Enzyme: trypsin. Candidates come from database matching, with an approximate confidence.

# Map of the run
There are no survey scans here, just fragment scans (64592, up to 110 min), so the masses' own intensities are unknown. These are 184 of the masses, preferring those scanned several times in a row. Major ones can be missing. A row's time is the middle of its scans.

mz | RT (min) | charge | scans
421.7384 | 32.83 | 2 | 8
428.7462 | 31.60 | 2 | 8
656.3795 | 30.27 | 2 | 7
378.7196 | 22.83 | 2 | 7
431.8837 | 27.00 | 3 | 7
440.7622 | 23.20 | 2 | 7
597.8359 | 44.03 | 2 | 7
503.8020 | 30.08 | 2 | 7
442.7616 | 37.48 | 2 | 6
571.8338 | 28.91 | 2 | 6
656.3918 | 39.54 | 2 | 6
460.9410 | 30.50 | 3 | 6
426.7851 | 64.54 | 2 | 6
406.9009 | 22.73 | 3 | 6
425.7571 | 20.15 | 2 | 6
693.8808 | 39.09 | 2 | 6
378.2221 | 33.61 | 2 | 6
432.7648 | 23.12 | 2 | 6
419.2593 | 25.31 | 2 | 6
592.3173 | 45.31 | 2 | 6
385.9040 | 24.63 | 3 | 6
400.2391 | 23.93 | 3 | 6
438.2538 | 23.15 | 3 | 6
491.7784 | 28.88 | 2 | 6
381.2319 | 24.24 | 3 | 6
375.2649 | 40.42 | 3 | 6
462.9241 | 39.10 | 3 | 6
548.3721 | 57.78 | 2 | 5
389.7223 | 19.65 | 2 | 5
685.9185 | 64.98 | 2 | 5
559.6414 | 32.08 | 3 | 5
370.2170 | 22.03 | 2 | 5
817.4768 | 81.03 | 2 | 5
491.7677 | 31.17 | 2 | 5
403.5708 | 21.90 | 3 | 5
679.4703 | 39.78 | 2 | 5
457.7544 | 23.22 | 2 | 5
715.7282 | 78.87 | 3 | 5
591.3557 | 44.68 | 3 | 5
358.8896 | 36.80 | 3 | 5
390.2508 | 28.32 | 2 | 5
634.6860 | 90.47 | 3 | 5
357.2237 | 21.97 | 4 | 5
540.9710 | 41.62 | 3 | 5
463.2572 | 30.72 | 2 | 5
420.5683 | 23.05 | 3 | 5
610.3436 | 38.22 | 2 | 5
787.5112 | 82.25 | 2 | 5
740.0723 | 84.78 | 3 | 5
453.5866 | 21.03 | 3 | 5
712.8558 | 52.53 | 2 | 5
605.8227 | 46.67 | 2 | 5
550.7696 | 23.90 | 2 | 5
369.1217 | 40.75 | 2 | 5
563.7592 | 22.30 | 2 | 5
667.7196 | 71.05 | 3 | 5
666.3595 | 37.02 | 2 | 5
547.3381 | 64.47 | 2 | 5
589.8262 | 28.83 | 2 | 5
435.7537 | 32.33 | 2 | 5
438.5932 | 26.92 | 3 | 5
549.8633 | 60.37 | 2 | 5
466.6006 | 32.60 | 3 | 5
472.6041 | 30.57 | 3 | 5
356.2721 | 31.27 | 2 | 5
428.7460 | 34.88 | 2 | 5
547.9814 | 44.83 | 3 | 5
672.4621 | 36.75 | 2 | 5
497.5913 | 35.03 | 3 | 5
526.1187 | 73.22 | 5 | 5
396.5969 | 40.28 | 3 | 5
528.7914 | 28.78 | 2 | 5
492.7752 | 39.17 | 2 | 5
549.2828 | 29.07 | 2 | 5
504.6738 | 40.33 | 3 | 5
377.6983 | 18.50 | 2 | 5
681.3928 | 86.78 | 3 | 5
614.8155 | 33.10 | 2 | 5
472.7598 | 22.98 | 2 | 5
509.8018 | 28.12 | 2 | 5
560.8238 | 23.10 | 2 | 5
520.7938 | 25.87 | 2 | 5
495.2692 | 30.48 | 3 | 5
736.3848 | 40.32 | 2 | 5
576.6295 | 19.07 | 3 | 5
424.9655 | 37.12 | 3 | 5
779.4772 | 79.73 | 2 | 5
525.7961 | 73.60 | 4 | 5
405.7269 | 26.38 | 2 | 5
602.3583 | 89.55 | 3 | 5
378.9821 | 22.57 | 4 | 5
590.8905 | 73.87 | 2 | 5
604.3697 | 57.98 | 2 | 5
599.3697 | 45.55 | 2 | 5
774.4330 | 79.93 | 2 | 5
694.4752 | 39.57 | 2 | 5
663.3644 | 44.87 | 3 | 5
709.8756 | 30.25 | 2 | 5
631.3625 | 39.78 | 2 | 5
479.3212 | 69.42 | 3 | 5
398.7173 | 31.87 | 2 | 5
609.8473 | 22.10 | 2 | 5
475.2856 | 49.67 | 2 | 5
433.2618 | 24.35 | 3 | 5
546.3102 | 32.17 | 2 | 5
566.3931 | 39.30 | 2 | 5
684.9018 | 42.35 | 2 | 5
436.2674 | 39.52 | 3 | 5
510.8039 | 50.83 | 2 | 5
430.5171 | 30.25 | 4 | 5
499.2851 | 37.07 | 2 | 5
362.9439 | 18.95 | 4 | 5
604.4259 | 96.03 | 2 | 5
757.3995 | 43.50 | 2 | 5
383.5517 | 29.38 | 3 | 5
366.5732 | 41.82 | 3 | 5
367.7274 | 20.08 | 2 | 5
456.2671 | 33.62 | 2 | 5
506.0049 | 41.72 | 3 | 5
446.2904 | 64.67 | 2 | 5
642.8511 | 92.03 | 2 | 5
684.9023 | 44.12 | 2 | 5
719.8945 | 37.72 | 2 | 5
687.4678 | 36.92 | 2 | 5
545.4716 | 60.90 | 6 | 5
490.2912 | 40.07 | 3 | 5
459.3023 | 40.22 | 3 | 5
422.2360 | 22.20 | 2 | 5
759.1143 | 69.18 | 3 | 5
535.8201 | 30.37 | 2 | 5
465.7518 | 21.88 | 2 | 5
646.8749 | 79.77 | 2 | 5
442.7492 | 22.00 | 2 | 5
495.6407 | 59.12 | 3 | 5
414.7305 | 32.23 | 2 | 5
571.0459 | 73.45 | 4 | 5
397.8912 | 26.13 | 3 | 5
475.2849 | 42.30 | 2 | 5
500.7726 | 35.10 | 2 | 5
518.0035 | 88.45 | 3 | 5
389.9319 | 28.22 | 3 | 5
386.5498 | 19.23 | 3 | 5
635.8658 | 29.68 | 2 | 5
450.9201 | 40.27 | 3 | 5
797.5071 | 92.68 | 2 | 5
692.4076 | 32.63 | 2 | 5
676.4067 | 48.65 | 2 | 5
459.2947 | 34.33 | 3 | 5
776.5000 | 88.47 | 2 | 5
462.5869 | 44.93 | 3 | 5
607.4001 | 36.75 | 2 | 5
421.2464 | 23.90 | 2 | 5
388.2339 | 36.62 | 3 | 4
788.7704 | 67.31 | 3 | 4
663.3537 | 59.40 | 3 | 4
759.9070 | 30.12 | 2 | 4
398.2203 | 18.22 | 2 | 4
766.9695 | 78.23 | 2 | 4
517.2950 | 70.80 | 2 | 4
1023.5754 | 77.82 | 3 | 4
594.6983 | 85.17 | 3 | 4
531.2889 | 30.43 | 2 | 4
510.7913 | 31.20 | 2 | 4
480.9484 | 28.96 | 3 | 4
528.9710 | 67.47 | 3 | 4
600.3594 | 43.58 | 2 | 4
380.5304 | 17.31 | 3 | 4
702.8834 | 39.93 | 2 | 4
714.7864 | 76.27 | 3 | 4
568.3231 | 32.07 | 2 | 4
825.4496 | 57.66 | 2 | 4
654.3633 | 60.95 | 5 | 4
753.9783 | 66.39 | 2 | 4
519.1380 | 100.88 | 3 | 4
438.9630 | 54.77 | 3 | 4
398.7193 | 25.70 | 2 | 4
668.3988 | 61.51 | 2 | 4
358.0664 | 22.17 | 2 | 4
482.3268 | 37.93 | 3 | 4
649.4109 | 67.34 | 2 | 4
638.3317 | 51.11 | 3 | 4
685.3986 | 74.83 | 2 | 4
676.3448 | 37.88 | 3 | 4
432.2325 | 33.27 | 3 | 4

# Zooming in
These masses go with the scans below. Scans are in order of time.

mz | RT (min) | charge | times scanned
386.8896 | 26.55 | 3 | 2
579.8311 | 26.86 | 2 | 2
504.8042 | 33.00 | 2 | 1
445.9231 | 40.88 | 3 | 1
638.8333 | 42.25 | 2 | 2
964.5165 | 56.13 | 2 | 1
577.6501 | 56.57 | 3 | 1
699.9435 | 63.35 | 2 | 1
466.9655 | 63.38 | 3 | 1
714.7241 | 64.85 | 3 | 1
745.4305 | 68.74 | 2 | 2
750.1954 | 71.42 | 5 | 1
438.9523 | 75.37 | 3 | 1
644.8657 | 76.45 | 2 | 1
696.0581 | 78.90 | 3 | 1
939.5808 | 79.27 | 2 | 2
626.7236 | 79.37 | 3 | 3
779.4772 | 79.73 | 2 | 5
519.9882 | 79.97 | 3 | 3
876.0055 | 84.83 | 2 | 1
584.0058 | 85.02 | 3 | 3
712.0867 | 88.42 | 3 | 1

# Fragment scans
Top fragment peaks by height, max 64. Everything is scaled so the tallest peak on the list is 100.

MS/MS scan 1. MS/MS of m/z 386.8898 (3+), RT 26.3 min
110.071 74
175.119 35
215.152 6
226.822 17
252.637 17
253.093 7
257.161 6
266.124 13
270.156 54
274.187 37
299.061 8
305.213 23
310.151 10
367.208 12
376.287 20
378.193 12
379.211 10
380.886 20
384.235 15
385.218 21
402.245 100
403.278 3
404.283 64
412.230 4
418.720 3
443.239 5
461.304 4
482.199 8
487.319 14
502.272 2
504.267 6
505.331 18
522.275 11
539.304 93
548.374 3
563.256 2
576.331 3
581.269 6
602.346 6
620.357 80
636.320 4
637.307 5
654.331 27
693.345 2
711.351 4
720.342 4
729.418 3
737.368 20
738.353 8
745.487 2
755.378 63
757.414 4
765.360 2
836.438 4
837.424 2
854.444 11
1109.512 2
Ions assigned: 175.119 y1 +R | 274.187 y2 +V | 402.245 y3 +Q | 539.304 y4 +H | 270.156 y4²⁺ | 654.331 y5 +D | 755.378 y6 +T | 378.193 y6²⁺ | 404.283 b1 +[+304.2071]-V | 505.331 b2 +T | 620.357 b3 +D | 757.414 b4 +H | 379.211 b4²⁺ | 443.239 b5²⁺ +Q | 257.161 y2-NH3 | 384.235 y3-H2O | 385.218 y3-NH3 | 522.275 y4-NH3 | 636.320 y5-H2O | 637.307 y5-NH3 | 737.368 y6-H2O | 738.353 y6-NH3 | 487.319 b2-H2O | 602.346 b3-H2O | 376.287 a1 | 729.418 a4 | 380.886 parent-H2O³⁺ | 253.093 int. DH | 266.124 int. HQ | 482.199 int. TDHQ | 110.071 Imm-H | 305.213 whole tag
Sequences that fit:
* [+304.2071]-VTDHQVR 0.99

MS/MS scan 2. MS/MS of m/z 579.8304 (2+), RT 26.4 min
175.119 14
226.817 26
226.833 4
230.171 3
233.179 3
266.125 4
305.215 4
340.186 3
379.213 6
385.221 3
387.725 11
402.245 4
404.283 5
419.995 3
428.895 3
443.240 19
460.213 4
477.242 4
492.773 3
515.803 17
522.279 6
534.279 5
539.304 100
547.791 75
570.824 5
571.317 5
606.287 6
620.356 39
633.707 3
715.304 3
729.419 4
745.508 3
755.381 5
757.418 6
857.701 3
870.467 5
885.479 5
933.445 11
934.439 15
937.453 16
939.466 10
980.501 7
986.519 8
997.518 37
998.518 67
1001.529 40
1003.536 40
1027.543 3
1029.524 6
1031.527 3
Same neutral mass as scan 1, at another charge and at about the same time. The peaks in common include scan 1's b3, b4, b4²⁺, b5²⁺, y1, y3, y4 and y6.
Ions assigned: 175.119 y1 +R | 402.245 y3 +QV | 539.304 y4 +H | 755.381 y6 +TD | 404.283 b1 +[+304.2071]-V | 620.356 b3 +TD | 757.418 b4 +H | 379.213 b4²⁺ | 885.479 b5 +Q | 443.240 b5²⁺ | 492.773 b6²⁺ +V | 385.221 y3-NH3 | 522.279 y4-NH3 | 729.419 a4 | 570.824 parent-H2O²⁺ | 571.317 parent-NH3²⁺ | 305.215 whole tag
Sequences that fit:
* [+304.2071]-VTDHQVR 0.90

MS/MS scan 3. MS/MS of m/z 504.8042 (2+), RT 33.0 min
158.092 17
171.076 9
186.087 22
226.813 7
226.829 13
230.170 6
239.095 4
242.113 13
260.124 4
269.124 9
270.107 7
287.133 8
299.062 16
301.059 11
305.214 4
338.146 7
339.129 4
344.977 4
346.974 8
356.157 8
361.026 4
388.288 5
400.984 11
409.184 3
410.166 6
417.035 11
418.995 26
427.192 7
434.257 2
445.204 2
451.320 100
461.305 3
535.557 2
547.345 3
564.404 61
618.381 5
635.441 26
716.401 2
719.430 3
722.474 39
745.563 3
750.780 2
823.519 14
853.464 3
Ions assigned: 451.320 y1 +K[+304.2071] | 564.404 y2 +I | 635.441 y3 +A | 722.474 y4 +S | 823.519 y5 +T | 186.087 b2 +NA | 287.133 b3 +T | 445.204 b5 +SA | 269.124 b3-H2O | 270.107 b3-NH3 | 356.157 b4-H2O | 427.192 b5-H2O | 158.092 a2 | 242.113 int. ATS-H2O | 260.124 int. ATS | 305.214 whole tag
Sequences that fit:
* NATSAIK[+304.2071] 0.99

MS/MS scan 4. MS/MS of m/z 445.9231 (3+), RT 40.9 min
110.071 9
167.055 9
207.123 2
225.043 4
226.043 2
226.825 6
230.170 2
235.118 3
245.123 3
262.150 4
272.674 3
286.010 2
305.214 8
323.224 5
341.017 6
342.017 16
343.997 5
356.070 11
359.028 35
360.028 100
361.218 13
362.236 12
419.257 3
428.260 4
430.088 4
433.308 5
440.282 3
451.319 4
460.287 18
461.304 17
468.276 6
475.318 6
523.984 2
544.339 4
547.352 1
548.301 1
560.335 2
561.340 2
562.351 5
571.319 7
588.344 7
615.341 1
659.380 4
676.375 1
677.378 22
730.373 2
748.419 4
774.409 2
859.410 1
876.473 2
Ions assigned: 262.150 y2 +SR | 361.218 y3 +V | 460.287 y4 +V | 588.344 y5 +Q | 659.380 y6 +A | 774.409 y7 +D | 362.236 b1 +[+304.2071]-G | 461.304 b2 +V | 562.351 b3 +T | 677.378 b4 +D | 748.419 b5 +A | 876.473 b6 +Q | 245.123 y2-NH3 | 571.319 y5-NH3 | 544.339 b3-H2O | 433.308 a2 | 305.214 whole tag
Sequences that fit:
* [+304.2071]-GVTDAQVVSR 0.99

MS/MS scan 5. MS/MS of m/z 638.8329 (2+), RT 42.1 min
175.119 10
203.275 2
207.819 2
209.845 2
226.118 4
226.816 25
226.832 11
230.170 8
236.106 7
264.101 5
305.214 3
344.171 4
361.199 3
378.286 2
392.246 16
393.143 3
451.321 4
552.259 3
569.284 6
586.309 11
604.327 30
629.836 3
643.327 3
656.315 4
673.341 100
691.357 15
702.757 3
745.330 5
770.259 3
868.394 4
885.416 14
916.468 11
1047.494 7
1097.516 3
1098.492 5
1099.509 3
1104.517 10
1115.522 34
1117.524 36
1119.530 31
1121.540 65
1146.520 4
Ions assigned: 175.119 y1 +R | 361.199 y2 +W | 586.309 y4 +PQ | 673.341 y5 +S | 885.416 y7 +PD | 392.246 b1 +[+304.2071]-S | 604.327 b3 +PD | 691.357 b4 +S | 916.468 b6 +PQ | 344.171 y2-NH3 | 569.284 y4-NH3 | 656.315 y5-NH3 | 868.394 y7-NH3 | 226.118 int. PQ | 305.214 whole tag
Sequences that fit:
* [+304.2071]-SPDSPQWR 0.99

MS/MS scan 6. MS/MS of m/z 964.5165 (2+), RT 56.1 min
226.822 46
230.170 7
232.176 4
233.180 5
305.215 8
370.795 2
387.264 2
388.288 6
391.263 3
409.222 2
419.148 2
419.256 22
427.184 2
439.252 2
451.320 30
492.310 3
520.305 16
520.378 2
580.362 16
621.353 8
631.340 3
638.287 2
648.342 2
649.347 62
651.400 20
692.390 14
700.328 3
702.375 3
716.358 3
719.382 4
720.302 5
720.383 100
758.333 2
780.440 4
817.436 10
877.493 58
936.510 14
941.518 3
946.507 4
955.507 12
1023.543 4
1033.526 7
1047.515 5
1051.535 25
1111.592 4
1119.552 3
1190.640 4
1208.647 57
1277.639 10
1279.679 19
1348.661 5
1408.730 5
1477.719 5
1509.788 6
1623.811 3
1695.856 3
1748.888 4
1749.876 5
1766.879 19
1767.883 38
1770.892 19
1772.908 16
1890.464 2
Ions assigned: 451.320 y1 +K[+304.2071] | 580.362 y2 +E | 651.400 y3 +A | 780.440 y4 +E | 877.493 y5 +P | 1111.592 y7 +FS | 1208.647 y8 +P | 1279.679 y9 +A | 1408.730 y10 +E | 1509.788 y11 +T | 419.256 b1 +[+304.2071]-N | 520.305 b2 +T | 649.347 b3 +E | 720.383 b4 +A | 817.436 b5 +P | 1051.535 b7 +FS | 1277.639 b9 +PE | 1348.661 b10 +A | 1477.719 b11 +E | 1190.640 y8-H2O | 631.340 b3-H2O | 702.375 b4-H2O | 1033.526 b7-H2O | 391.263 a1 | 492.310 a2 | 621.353 a3 | 692.390 a4 | 1023.543 a7 | 955.507 parent-H2O²⁺ | 427.184 int. PEAE | 305.215 whole tag
Sequences that fit:
* [+304.2071]-NTEAPFSPEAEK[+304.2071] 0.99

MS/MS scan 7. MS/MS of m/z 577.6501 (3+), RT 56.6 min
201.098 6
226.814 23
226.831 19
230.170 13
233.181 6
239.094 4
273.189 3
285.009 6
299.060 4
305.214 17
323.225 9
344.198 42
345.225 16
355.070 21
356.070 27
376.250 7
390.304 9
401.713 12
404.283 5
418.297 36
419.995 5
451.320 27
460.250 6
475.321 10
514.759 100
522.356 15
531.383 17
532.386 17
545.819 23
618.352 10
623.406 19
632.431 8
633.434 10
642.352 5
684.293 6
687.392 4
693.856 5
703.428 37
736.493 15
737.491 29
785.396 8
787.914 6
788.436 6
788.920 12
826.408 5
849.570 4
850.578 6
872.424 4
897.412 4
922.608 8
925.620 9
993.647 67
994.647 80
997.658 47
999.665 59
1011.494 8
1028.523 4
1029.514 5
Ions assigned: 345.225 y3 +AVR | 460.250 y4 +D | 687.392 y6 +AR | 344.198 y6²⁺ | 401.713 y7²⁺ +D | 1028.523 y9 +PE | 514.759 y9²⁺ | 475.321 b2 +[+304.2071]-GI | 703.428 b4 +LD | 693.856 b10²⁺ | 785.396 y7-NH3 | 1011.494 y9-NH3 | 684.293 int. PEDARD | 305.214 whole tag
Sequences that fit:
* [+304.2071]-GILDPEDARDAVR 0.98

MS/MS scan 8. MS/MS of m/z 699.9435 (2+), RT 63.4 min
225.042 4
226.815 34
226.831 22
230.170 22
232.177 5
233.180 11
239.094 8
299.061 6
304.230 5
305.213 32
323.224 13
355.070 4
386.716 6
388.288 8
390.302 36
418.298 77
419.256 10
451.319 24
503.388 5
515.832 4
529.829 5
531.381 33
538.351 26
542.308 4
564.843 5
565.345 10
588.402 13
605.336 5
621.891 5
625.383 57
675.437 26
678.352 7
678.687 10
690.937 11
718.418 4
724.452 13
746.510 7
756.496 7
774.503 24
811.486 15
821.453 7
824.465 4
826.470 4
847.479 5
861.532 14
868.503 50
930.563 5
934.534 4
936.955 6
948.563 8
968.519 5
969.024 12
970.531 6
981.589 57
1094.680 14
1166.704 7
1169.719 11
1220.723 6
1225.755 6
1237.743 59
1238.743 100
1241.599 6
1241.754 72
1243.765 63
Ions assigned: 451.319 y1 +K[+304.2071] | 538.351 y2 +S | 625.383 y3 +S | 724.452 y4 +V | 811.486 y5 +S | 868.503 y6 +G | 981.589 y7 +L | 418.298 b1 +[+304.2071]-I | 531.381 b2 +L | 588.402 b3 +G | 675.437 b4 +S | 774.503 b5 +V | 861.532 b6 +S | 948.563 b7 +S | 756.496 b5-H2O | 930.563 b7-H2O | 390.302 a1 | 503.388 a2 | 746.510 a5 | 690.937 parent-H2O²⁺ | 305.213 whole tag
Sequences that fit:
* [+304.2071]-ILGSVSSK[+304.2071] 0.99

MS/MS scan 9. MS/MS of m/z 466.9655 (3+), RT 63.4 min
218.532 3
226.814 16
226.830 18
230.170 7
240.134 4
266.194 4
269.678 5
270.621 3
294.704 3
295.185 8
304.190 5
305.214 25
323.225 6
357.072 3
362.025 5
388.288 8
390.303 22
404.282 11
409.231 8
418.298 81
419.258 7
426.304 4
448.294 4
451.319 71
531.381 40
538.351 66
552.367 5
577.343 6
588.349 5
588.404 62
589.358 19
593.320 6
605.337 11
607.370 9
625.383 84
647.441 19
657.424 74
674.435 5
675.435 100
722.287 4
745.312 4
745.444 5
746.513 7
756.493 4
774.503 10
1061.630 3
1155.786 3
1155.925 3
The same neutral mass as scan 8, at another charge and at about the same time. Shared peaks include scan 8's b1, b2, b3, b4, b5, y1, y2 and y3.
Ions assigned: 451.319 y1 +K[+304.2071] | 538.351 y2 +S | 269.678 y2²⁺ | 625.383 y3 +S | 418.298 b1 +[+304.2071]-I | 531.381 b2 +L | 588.404 b3 +G | 675.435 b4 +S | 774.503 b5 +V | 607.370 y3-H2O | 304.190 y3-H2O²⁺ | 657.424 b4-H2O | 756.493 b5-H2O | 390.303 a1 | 647.441 a4 | 746.513 a5 | 305.214 whole tag
Sequences that fit:
* [+304.2071]-ILGSVSSK[+304.2071] 0.99

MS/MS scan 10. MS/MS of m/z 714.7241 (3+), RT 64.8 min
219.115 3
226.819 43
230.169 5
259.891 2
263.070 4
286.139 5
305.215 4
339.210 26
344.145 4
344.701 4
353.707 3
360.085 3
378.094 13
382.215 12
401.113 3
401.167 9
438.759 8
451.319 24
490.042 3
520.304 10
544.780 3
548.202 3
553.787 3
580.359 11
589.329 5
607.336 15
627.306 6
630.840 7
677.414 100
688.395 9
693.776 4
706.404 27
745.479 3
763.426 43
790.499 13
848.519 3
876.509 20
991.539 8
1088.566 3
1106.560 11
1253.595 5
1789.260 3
Ions assigned: 451.319 y1 +K[+304.2071] | 580.359 y2 +E | 677.414 y3 +P | 339.210 y3²⁺ | 790.499 y4 +I | 520.304 b3 +[+304.2071]-SGA | 607.336 b4 +S | 706.404 b5 +V | 763.426 b6 +G | 876.509 b7 +I | 991.539 b8 +D | 1106.560 b9 +D | 1253.595 b10 +M[+15.9949] | 589.329 b4-H2O | 688.395 b5-H2O | 848.519 a7 | 263.070 int. DM[+15.9949] | 286.139 int. GID | 344.145 int. IDD | 378.094 int. DDM[+15.9949] | 401.167 int. GIDD | 305.215 whole tag
Sequences that fit:
* [+304.2071]-SGASVGIDDM[+15.9949]VIPEK[+304.2071] 0.99

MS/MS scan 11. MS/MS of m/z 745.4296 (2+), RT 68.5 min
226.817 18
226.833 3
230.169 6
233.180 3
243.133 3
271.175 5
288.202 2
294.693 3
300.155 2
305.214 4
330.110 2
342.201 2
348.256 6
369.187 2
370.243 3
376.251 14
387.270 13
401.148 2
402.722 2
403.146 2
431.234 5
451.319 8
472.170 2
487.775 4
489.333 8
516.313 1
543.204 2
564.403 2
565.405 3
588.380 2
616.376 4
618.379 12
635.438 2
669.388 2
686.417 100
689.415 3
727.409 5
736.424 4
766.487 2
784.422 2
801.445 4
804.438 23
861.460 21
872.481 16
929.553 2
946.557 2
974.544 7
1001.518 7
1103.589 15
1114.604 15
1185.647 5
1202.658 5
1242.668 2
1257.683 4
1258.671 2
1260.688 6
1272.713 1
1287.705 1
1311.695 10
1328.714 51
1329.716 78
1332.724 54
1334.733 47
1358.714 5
Ions assigned: 288.202 y2 +IR | 387.270 y3 +V | 516.313 y4 +E | 686.417 y6 +GI | 801.445 y7 +D | 872.481 y8 +A | 1001.518 y9 +E | 1114.604 y10 +L | 376.251 b1 +[+304.2071]-A | 489.333 b2 +L | 618.379 b3 +E | 689.415 b4 +A | 804.438 b5 +D | 861.460 b6 +G | 974.544 b7 +I | 1103.589 b8 +E | 1202.658 b9 +V | 271.175 y2-NH3 | 370.243 y3-NH3 | 669.388 y6-NH3 | 784.422 y7-NH3 | 348.256 a1 | 736.424 parent-H2O²⁺ | 243.133 int. LE | 300.155 int. GIE | 342.201 int. IEV | 305.214 whole tag
Sequences that fit:
* [+304.2071]-ALEADGIEVIR 0.99

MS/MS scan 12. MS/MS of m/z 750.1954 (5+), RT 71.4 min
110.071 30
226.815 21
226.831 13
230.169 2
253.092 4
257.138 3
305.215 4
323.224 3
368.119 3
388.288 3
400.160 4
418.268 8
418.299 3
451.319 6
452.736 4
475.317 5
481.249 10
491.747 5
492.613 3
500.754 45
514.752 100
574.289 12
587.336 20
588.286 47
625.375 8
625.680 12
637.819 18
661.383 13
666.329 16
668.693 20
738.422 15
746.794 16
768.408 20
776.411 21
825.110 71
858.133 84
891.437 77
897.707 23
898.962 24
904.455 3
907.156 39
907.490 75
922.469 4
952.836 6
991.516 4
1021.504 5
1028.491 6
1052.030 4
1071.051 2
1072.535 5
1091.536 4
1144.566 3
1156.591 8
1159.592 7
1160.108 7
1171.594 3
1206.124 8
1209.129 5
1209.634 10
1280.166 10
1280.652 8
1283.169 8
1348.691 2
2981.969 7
Ions assigned: 451.319 y1 +K[+304.2071] | 418.268 y4²⁺ +RVE | 625.375 y8²⁺ | 738.422 y10²⁺ +PE | 492.613 y10³⁺ | 587.336 y12³⁺ +RQ | 625.680 y13³⁺ +D | 668.693 y14³⁺ +E | 768.408 y17³⁺ +AID | 825.110 y19³⁺ +GL | 858.133 y20³⁺ +V | 907.156 y21³⁺ +F | 952.836 y22³⁺ +H | 475.317 b2 +[+304.2071]-GL | 661.383 b4 +AD | 776.411 b5 +D | 891.437 b6 +D | 1028.491 b7 +H | 514.752 b7²⁺ | 588.286 b8²⁺ +F | 637.819 b9²⁺ +V | 666.329 b10²⁺ +G | 1072.535 b17²⁺ | 746.794 parent-NH3⁵⁺ | 253.092 int. DH | 368.119 int. DDH | 400.160 int. DHF | 110.071 Imm-H | 305.215 whole tag | 907.490 y21³⁺ iso1
Sequences that fit:
* [+304.2071]-GLADDDHFVGLAIDEDRQPELTAERVEK[+304.2071] 0.99

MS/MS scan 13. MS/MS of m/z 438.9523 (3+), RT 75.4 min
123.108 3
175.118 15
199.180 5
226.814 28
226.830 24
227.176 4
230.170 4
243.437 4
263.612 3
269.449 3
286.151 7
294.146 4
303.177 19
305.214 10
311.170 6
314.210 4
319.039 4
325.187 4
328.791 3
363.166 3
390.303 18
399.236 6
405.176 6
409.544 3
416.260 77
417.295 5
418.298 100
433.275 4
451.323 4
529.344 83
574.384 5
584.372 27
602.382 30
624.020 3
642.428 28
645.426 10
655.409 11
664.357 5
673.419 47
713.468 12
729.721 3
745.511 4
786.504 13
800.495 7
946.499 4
Ions assigned: 175.118 y1 +R | 303.177 y2 +Q | 416.260 y3 +L | 529.344 y4 +I | 642.428 y5 +I | 713.468 y6 +A | 800.495 y7 +S | 418.298 b1 +[+304.2071]-L | 602.382 b3 +PS | 673.419 b4 +A | 786.504 b5 +I | 286.151 y2-NH3 | 399.236 y3-NH3 | 584.372 b3-H2O | 655.409 b4-H2O | 390.303 a1 | 574.384 a3 | 645.426 a4 | 433.275 parent-NH3³⁺ | 199.180 int. II-CO | 227.176 int. II | 305.214 whole tag
Sequences that fit:
* [+304.2071]-LPSAIILQR 0.99

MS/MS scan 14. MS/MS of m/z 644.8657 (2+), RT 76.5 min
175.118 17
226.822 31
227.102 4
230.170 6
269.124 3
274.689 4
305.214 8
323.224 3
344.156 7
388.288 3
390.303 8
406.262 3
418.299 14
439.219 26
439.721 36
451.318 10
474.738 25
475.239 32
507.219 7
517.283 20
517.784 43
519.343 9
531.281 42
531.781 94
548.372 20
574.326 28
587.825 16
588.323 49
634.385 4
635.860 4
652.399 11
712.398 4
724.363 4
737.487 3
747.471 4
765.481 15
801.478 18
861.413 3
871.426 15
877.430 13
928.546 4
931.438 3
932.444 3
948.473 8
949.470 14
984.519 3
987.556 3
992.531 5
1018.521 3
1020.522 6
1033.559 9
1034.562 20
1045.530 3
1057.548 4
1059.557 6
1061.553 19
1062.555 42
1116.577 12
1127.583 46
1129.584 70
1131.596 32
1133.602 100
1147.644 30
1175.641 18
Ions assigned: 175.118 y1 +R | 724.363 y6 | 871.426 y7 +F | 418.299 b1 +[+304.2071]-I | 652.399 b3 +FS | 765.481 b4 +L | 928.546 b5 +Y | 344.156 y3-NH3 | 507.219 y4-NH3 | 634.385 b3-H2O | 747.471 b4-H2O | 390.303 a1 | 737.487 a4 | 635.860 parent-H2O²⁺ | 305.214 whole tag
Sequences that fit:
* [+304.2071]-IFSLYGER 0.90

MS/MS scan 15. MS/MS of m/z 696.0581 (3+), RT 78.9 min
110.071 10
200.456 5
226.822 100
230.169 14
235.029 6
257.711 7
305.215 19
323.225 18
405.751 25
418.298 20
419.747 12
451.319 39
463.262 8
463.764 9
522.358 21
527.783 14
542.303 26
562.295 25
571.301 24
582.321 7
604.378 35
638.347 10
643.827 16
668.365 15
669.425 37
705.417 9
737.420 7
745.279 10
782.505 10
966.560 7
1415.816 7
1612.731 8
Ions assigned: 451.319 y1 +K[+304.2071] | 522.358 y2 +A | 669.425 y3 +F | 782.505 y4 +I | 418.298 b1 +[+304.2071]-L | 604.378 b2 +W | 419.747 b4²⁺ +PH | 463.262 b5²⁺ +S | 527.783 b6²⁺ +E | 571.301 b7²⁺ +S | 562.295 b7-H2O²⁺ | 643.827 b8-H2O²⁺ | 110.071 Imm-H | 305.215 whole tag | 463.764 b5²⁺ iso1
Sequences that fit:
* [+304.2071]-LWPHSESYIFAK[+304.2071] 0.99

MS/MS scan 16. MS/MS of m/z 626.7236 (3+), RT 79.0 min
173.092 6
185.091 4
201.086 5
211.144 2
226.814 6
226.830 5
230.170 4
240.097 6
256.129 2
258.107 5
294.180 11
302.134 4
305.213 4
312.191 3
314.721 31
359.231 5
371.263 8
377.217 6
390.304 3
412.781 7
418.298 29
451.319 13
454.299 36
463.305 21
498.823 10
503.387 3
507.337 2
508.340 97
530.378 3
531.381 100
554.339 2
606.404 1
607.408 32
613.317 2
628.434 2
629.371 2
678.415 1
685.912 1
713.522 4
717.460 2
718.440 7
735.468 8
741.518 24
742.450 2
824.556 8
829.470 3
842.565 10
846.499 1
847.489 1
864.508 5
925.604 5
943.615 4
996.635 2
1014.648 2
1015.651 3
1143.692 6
Ions assigned: 451.319 y1 +K[+304.2071] | 508.340 y2 +G | 607.408 y3 +V | 735.468 y4 +Q | 864.508 y5 +E | 418.298 b1 +[+304.2071]-L | 531.381 b2 +I | 628.434 b3 +P | 741.518 b4 +L | 842.565 b5 +T | 943.615 b6 +T | 1014.648 b7 +A | 1143.692 b8 +E | 717.460 y4-H2O | 718.440 y4-NH3 | 846.499 y5-H2O | 847.489 y5-NH3 | 824.556 b5-H2O | 925.604 b6-H2O | 996.635 b7-H2O | 390.304 a1 | 503.387 a2 | 713.522 a4 | 173.092 int. TA | 201.086 int. AE | 211.144 int. IP | 240.097 int. EQ-H2O | 258.107 int. EQ | 294.180 int. PLT-H2O | 302.134 int. TAE | 312.191 int. PLT | 613.317 int. PLTTAE | 305.213 whole tag | 1015.651 b7 iso1
Sequences that fit:
* [+304.2071]-LIPLTTAEQVGK[+304.2071] 0.99

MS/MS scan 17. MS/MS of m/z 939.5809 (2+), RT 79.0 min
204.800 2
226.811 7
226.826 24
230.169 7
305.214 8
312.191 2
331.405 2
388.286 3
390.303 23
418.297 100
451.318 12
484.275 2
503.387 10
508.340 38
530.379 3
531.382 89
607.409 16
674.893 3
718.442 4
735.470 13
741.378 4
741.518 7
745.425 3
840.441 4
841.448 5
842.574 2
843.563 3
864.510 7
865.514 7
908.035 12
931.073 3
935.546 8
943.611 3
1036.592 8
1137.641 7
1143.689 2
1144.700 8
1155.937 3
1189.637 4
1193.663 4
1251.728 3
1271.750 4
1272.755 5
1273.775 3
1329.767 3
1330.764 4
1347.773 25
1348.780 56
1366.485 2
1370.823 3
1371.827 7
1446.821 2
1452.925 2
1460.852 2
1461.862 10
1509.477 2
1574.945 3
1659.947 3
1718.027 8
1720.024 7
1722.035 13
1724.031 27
The same neutral mass as scan 16, at another charge and at about the same time. The peaks in common include scan 16's b4, b6, b8, y1, y2, y3, y4 and y5.
Ions assigned: 451.318 y1 +K[+304.2071] | 508.340 y2 +G | 607.409 y3 +V | 735.470 y4 +Q | 864.510 y5 +E | 935.546 y6 +A | 1036.592 y7 +T | 1137.641 y8 +T | 1347.773 y10 +PL | 1460.852 y11 +I | 418.297 b1 +[+304.2071]-L | 531.382 b2 +I | 741.518 b4 +PL | 943.611 b6 +TT | 1143.689 b8 +AE | 1271.750 b9 +Q | 1370.823 b10 +V | 718.442 y4-NH3 | 1329.767 y10-H2O | 390.303 a1 | 503.387 a2 | 931.073 parent-NH3²⁺ | 312.191 int. PLT | 484.275 int. PLTTA | 305.214 whole tag | 865.514 y5 iso1 | 1272.755 b9 iso1 | 1330.764 y10-H2O iso1
Sequences that fit:
* [+304.2071]-LIPLTTAEQVGK[+304.2071] 0.99

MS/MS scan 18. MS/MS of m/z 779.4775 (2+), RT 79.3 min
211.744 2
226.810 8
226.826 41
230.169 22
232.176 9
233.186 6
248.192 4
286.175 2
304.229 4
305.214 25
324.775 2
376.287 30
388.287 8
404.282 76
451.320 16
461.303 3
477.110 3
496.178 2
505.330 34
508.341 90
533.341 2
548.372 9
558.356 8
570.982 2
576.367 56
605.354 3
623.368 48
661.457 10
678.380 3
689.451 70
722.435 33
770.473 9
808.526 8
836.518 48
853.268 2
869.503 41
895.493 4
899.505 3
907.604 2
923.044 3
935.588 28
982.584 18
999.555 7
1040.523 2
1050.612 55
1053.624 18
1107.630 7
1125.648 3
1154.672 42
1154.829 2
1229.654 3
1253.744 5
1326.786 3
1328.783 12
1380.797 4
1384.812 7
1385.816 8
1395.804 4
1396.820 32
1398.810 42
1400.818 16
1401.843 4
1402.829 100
Ions assigned: 451.320 y1 +K[+304.2071] | 508.341 y2 +G | 623.368 y3 +D | 722.435 y4 +V | 869.503 y5 +F | 982.584 y6 +L | 1053.624 y7 +A | 1154.672 y8 +T | 404.282 b1 +[+304.2071]-V | 505.330 b2 +T | 576.367 b3 +A | 689.451 b4 +L | 836.518 b5 +F | 935.588 b6 +V | 1050.612 b7 +D | 1107.630 b8 +G | 605.354 y3-H2O | 558.356 b3-H2O | 376.287 a1 | 548.372 a3 | 661.457 a4 | 808.526 a5 | 770.473 parent-H2O²⁺ | 286.175 int. TAL | 305.214 whole tag
Sequences that fit:
* [+304.2071]-VTALFVDGK[+304.2071] 0.99

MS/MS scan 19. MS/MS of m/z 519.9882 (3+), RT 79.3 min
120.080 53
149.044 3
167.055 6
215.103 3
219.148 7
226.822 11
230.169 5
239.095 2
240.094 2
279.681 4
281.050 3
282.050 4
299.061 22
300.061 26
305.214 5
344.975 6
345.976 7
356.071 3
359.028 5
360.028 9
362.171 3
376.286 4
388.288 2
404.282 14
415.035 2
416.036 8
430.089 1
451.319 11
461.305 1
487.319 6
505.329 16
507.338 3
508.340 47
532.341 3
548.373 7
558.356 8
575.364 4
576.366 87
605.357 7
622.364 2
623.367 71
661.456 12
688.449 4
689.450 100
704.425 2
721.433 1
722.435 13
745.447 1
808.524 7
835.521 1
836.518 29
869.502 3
Same neutral mass as scan 18, in a different charge state and at about the same time. Recurring here: that scan's b3, b4, b5, y1, y2, y3, y4 and y5.
Ions assigned: 451.319 y1 +K[+304.2071] | 508.340 y2 +G | 623.367 y3 +D | 722.435 y4 +V | 869.502 y5 +F | 404.282 b1 +[+304.2071]-V | 505.329 b2 +T | 576.366 b3 +A | 689.450 b4 +L | 836.518 b5 +F | 605.357 y3-H2O | 704.425 y4-H2O | 487.319 b2-H2O | 558.356 b3-H2O | 376.286 a1 | 548.373 a3 | 661.456 a4 | 808.524 a5 | 215.103 int. VD | 362.171 int. FVD | 120.080 Imm-F | 305.214 whole tag
Sequences that fit:
* [+304.2071]-VTALFVDGK[+304.2071] 0.99

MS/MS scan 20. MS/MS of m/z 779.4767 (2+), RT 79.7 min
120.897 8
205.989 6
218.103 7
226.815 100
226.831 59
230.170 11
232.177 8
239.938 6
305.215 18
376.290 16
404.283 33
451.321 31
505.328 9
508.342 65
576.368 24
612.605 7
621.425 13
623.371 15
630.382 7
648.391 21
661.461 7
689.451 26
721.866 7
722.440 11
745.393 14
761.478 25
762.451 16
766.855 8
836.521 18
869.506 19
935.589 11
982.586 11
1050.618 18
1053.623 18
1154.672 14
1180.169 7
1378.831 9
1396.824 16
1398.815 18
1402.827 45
The same precursor as scan 18 and at about the same time. Shared peaks include scan 18's y1, y2, y3, y4, y5, y6, y7 and y8.
Ions assigned: 451.321 y1 +K[+304.2071] | 508.342 y2 +G | 623.371 y3 +D | 722.440 y4 +V | 869.506 y5 +F | 982.586 y6 +L | 1053.623 y7 +A | 1154.672 y8 +T | 404.283 b1 +[+304.2071]-V | 505.328 b2 +T | 576.368 b3 +A | 689.451 b4 +L | 836.521 b5 +F | 935.589 b6 +V | 1050.618 b7 +D | 376.290 a1 | 661.461 a4 | 305.215 whole tag
Sequences that fit:
* [+304.2071]-VTALFVDGK[+304.2071] 0.99

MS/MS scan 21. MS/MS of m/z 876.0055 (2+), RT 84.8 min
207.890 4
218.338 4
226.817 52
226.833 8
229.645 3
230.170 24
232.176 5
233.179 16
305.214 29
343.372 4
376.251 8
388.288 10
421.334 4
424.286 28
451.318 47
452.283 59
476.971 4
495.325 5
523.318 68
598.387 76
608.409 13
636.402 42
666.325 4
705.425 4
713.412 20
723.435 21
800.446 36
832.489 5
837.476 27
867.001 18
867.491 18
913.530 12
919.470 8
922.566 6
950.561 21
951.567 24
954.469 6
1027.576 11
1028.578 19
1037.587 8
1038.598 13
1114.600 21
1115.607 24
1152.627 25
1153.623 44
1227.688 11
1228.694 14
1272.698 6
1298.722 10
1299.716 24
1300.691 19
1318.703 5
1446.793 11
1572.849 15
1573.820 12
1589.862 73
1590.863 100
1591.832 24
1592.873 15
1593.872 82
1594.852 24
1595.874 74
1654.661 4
Ions assigned: 451.318 y1 +K[+304.2071] | 598.387 y2 +F | 713.412 y3 +D | 800.446 y4 +S | 913.530 y5 +L | 1027.576 y6 +N | 1114.600 y7 +S | 1227.688 y8 +L | 1298.722 y9 +A | 452.283 b1 +[+304.2071]-F | 523.318 b2 +A | 636.402 b3 +L | 723.435 b4 +S | 837.476 b5 +N | 950.561 b6 +L | 1037.587 b7 +S | 1152.627 b8 +D | 705.425 b4-H2O | 424.286 a1 | 495.325 a2 | 608.409 a3 | 922.566 a6 | 305.214 whole tag | 951.567 b6 iso1 | 1028.578 y6 iso1 | 1038.598 b7 iso1 | 1115.607 y7 iso1 | 1153.623 b8 iso1 | 1228.694 y8 iso1 | 1299.716 y9 iso1
Sequences that fit:
* [+304.2071]-FALSNLSDFK[+304.2071] at M+1 0.99

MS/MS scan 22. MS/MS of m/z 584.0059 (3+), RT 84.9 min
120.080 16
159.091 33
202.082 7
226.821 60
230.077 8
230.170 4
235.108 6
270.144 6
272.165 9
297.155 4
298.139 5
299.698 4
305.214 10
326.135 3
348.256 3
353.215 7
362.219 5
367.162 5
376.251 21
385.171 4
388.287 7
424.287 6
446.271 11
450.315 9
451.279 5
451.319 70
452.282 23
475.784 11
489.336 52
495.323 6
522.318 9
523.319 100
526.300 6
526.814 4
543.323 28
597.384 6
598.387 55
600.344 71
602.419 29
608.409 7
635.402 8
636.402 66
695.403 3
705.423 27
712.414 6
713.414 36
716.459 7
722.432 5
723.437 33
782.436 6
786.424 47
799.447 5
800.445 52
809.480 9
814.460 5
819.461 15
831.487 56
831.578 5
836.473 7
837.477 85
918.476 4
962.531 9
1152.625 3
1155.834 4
Ions assigned: 451.319 y1 +K[+304.2071] | 598.387 y2 +F | 299.698 y2²⁺ | 713.414 y3 +D | 800.445 y4 +S | 452.282 b1 +[+304.2071]-F | 523.319 b2 +A | 636.402 b3 +L | 723.437 b4 +S | 837.477 b5 +N | 1152.625 b8 +LSD | 695.403 y3-H2O | 782.436 y4-H2O | 705.423 b4-H2O | 819.461 b5-H2O | 424.287 a1 | 495.323 a2 | 608.409 a3 | 809.480 a5 | 202.082 int. SN | 120.080 Imm-F | 305.214 whole tag
Sequences that fit:
* [+304.2071]-FALSNLSDFK[+304.2071] 0.99
Probably co-isolated: [+304.2071]-ALLNDMWGPGLTR, 3+, precursor 583.32. Ions: 446.271 y4 | 489.336 b2 | 543.323 y5 | 600.344 y6 | 602.419 b3 | 716.459 b4 | 786.424 y7 | 831.487 b5 | 962.531 b6

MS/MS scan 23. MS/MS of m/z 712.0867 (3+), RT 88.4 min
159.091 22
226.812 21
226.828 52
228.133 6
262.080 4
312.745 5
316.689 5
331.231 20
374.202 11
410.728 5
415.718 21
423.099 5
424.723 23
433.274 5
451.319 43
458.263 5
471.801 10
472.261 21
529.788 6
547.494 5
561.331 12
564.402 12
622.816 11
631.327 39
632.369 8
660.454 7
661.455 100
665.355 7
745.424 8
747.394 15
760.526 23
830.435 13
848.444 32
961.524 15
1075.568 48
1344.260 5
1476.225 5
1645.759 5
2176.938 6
Ions assigned: 451.319 y1 +K[+304.2071] | 564.402 y2 +L | 661.455 y3 +P | 331.231 y3²⁺ | 760.526 y4 +V | 433.274 b2 +[+304.2071]-GA | 561.331 b3 +Q | 632.369 b4 +A | 747.394 b5 +D | 848.444 b6 +T | 961.524 b7 +L | 1075.568 b8 +N | 830.435 b6-H2O | 228.133 int. LN | 159.091 Imm-W
Sequences that fit:
* [+304.2071]-GAQADTLNWLVPLK[+304.2071] 0.99

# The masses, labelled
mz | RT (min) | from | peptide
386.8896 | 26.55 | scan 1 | [+304.2071]-VTDHQVR
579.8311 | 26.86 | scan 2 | [+304.2071]-VTDHQVR
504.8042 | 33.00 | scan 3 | NATSAIK[+304.2071]
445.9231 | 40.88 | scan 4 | [+304.2071]-GVTDAQVVSR
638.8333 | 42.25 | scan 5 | [+304.2071]-SPDSPQWR
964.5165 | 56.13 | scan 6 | [+304.2071]-NTEAPFSPEAEK[+304.2071]
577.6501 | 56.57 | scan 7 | [+304.2071]-GILDPEDARDAVR
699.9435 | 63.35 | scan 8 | [+304.2071]-ILGSVSSK[+304.2071]
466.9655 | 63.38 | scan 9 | [+304.2071]-ILGSVSSK[+304.2071]
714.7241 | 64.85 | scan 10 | [+304.2071]-SGASVGIDDM[+15.9949]VIPEK[+304.2071]
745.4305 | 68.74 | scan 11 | [+304.2071]-ALEADGIEVIR
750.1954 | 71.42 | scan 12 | [+304.2071]-GLADDDHFVGLAIDEDRQPELTAERVEK[+304.2071]
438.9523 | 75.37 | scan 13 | [+304.2071]-LPSAIILQR
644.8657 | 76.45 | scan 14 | [+304.2071]-IFSLYGER
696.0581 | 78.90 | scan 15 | [+304.2071]-LWPHSESYIFAK[+304.2071]
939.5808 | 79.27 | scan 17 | [+304.2071]-LIPLTTAEQVGK[+304.2071]
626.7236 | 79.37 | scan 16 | [+304.2071]-LIPLTTAEQVGK[+304.2071]
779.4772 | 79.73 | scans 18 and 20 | [+304.2071]-VTALFVDGK[+304.2071]
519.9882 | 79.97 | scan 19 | [+304.2071]-VTALFVDGK[+304.2071]
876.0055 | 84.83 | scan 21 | [+304.2071]-FALSNLSDFK[+304.2071] at M+1
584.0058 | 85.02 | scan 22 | [+304.2071]-FALSNLSDFK[+304.2071]
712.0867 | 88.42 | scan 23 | [+304.2071]-GAQADTLNWLVPLK[+304.2071]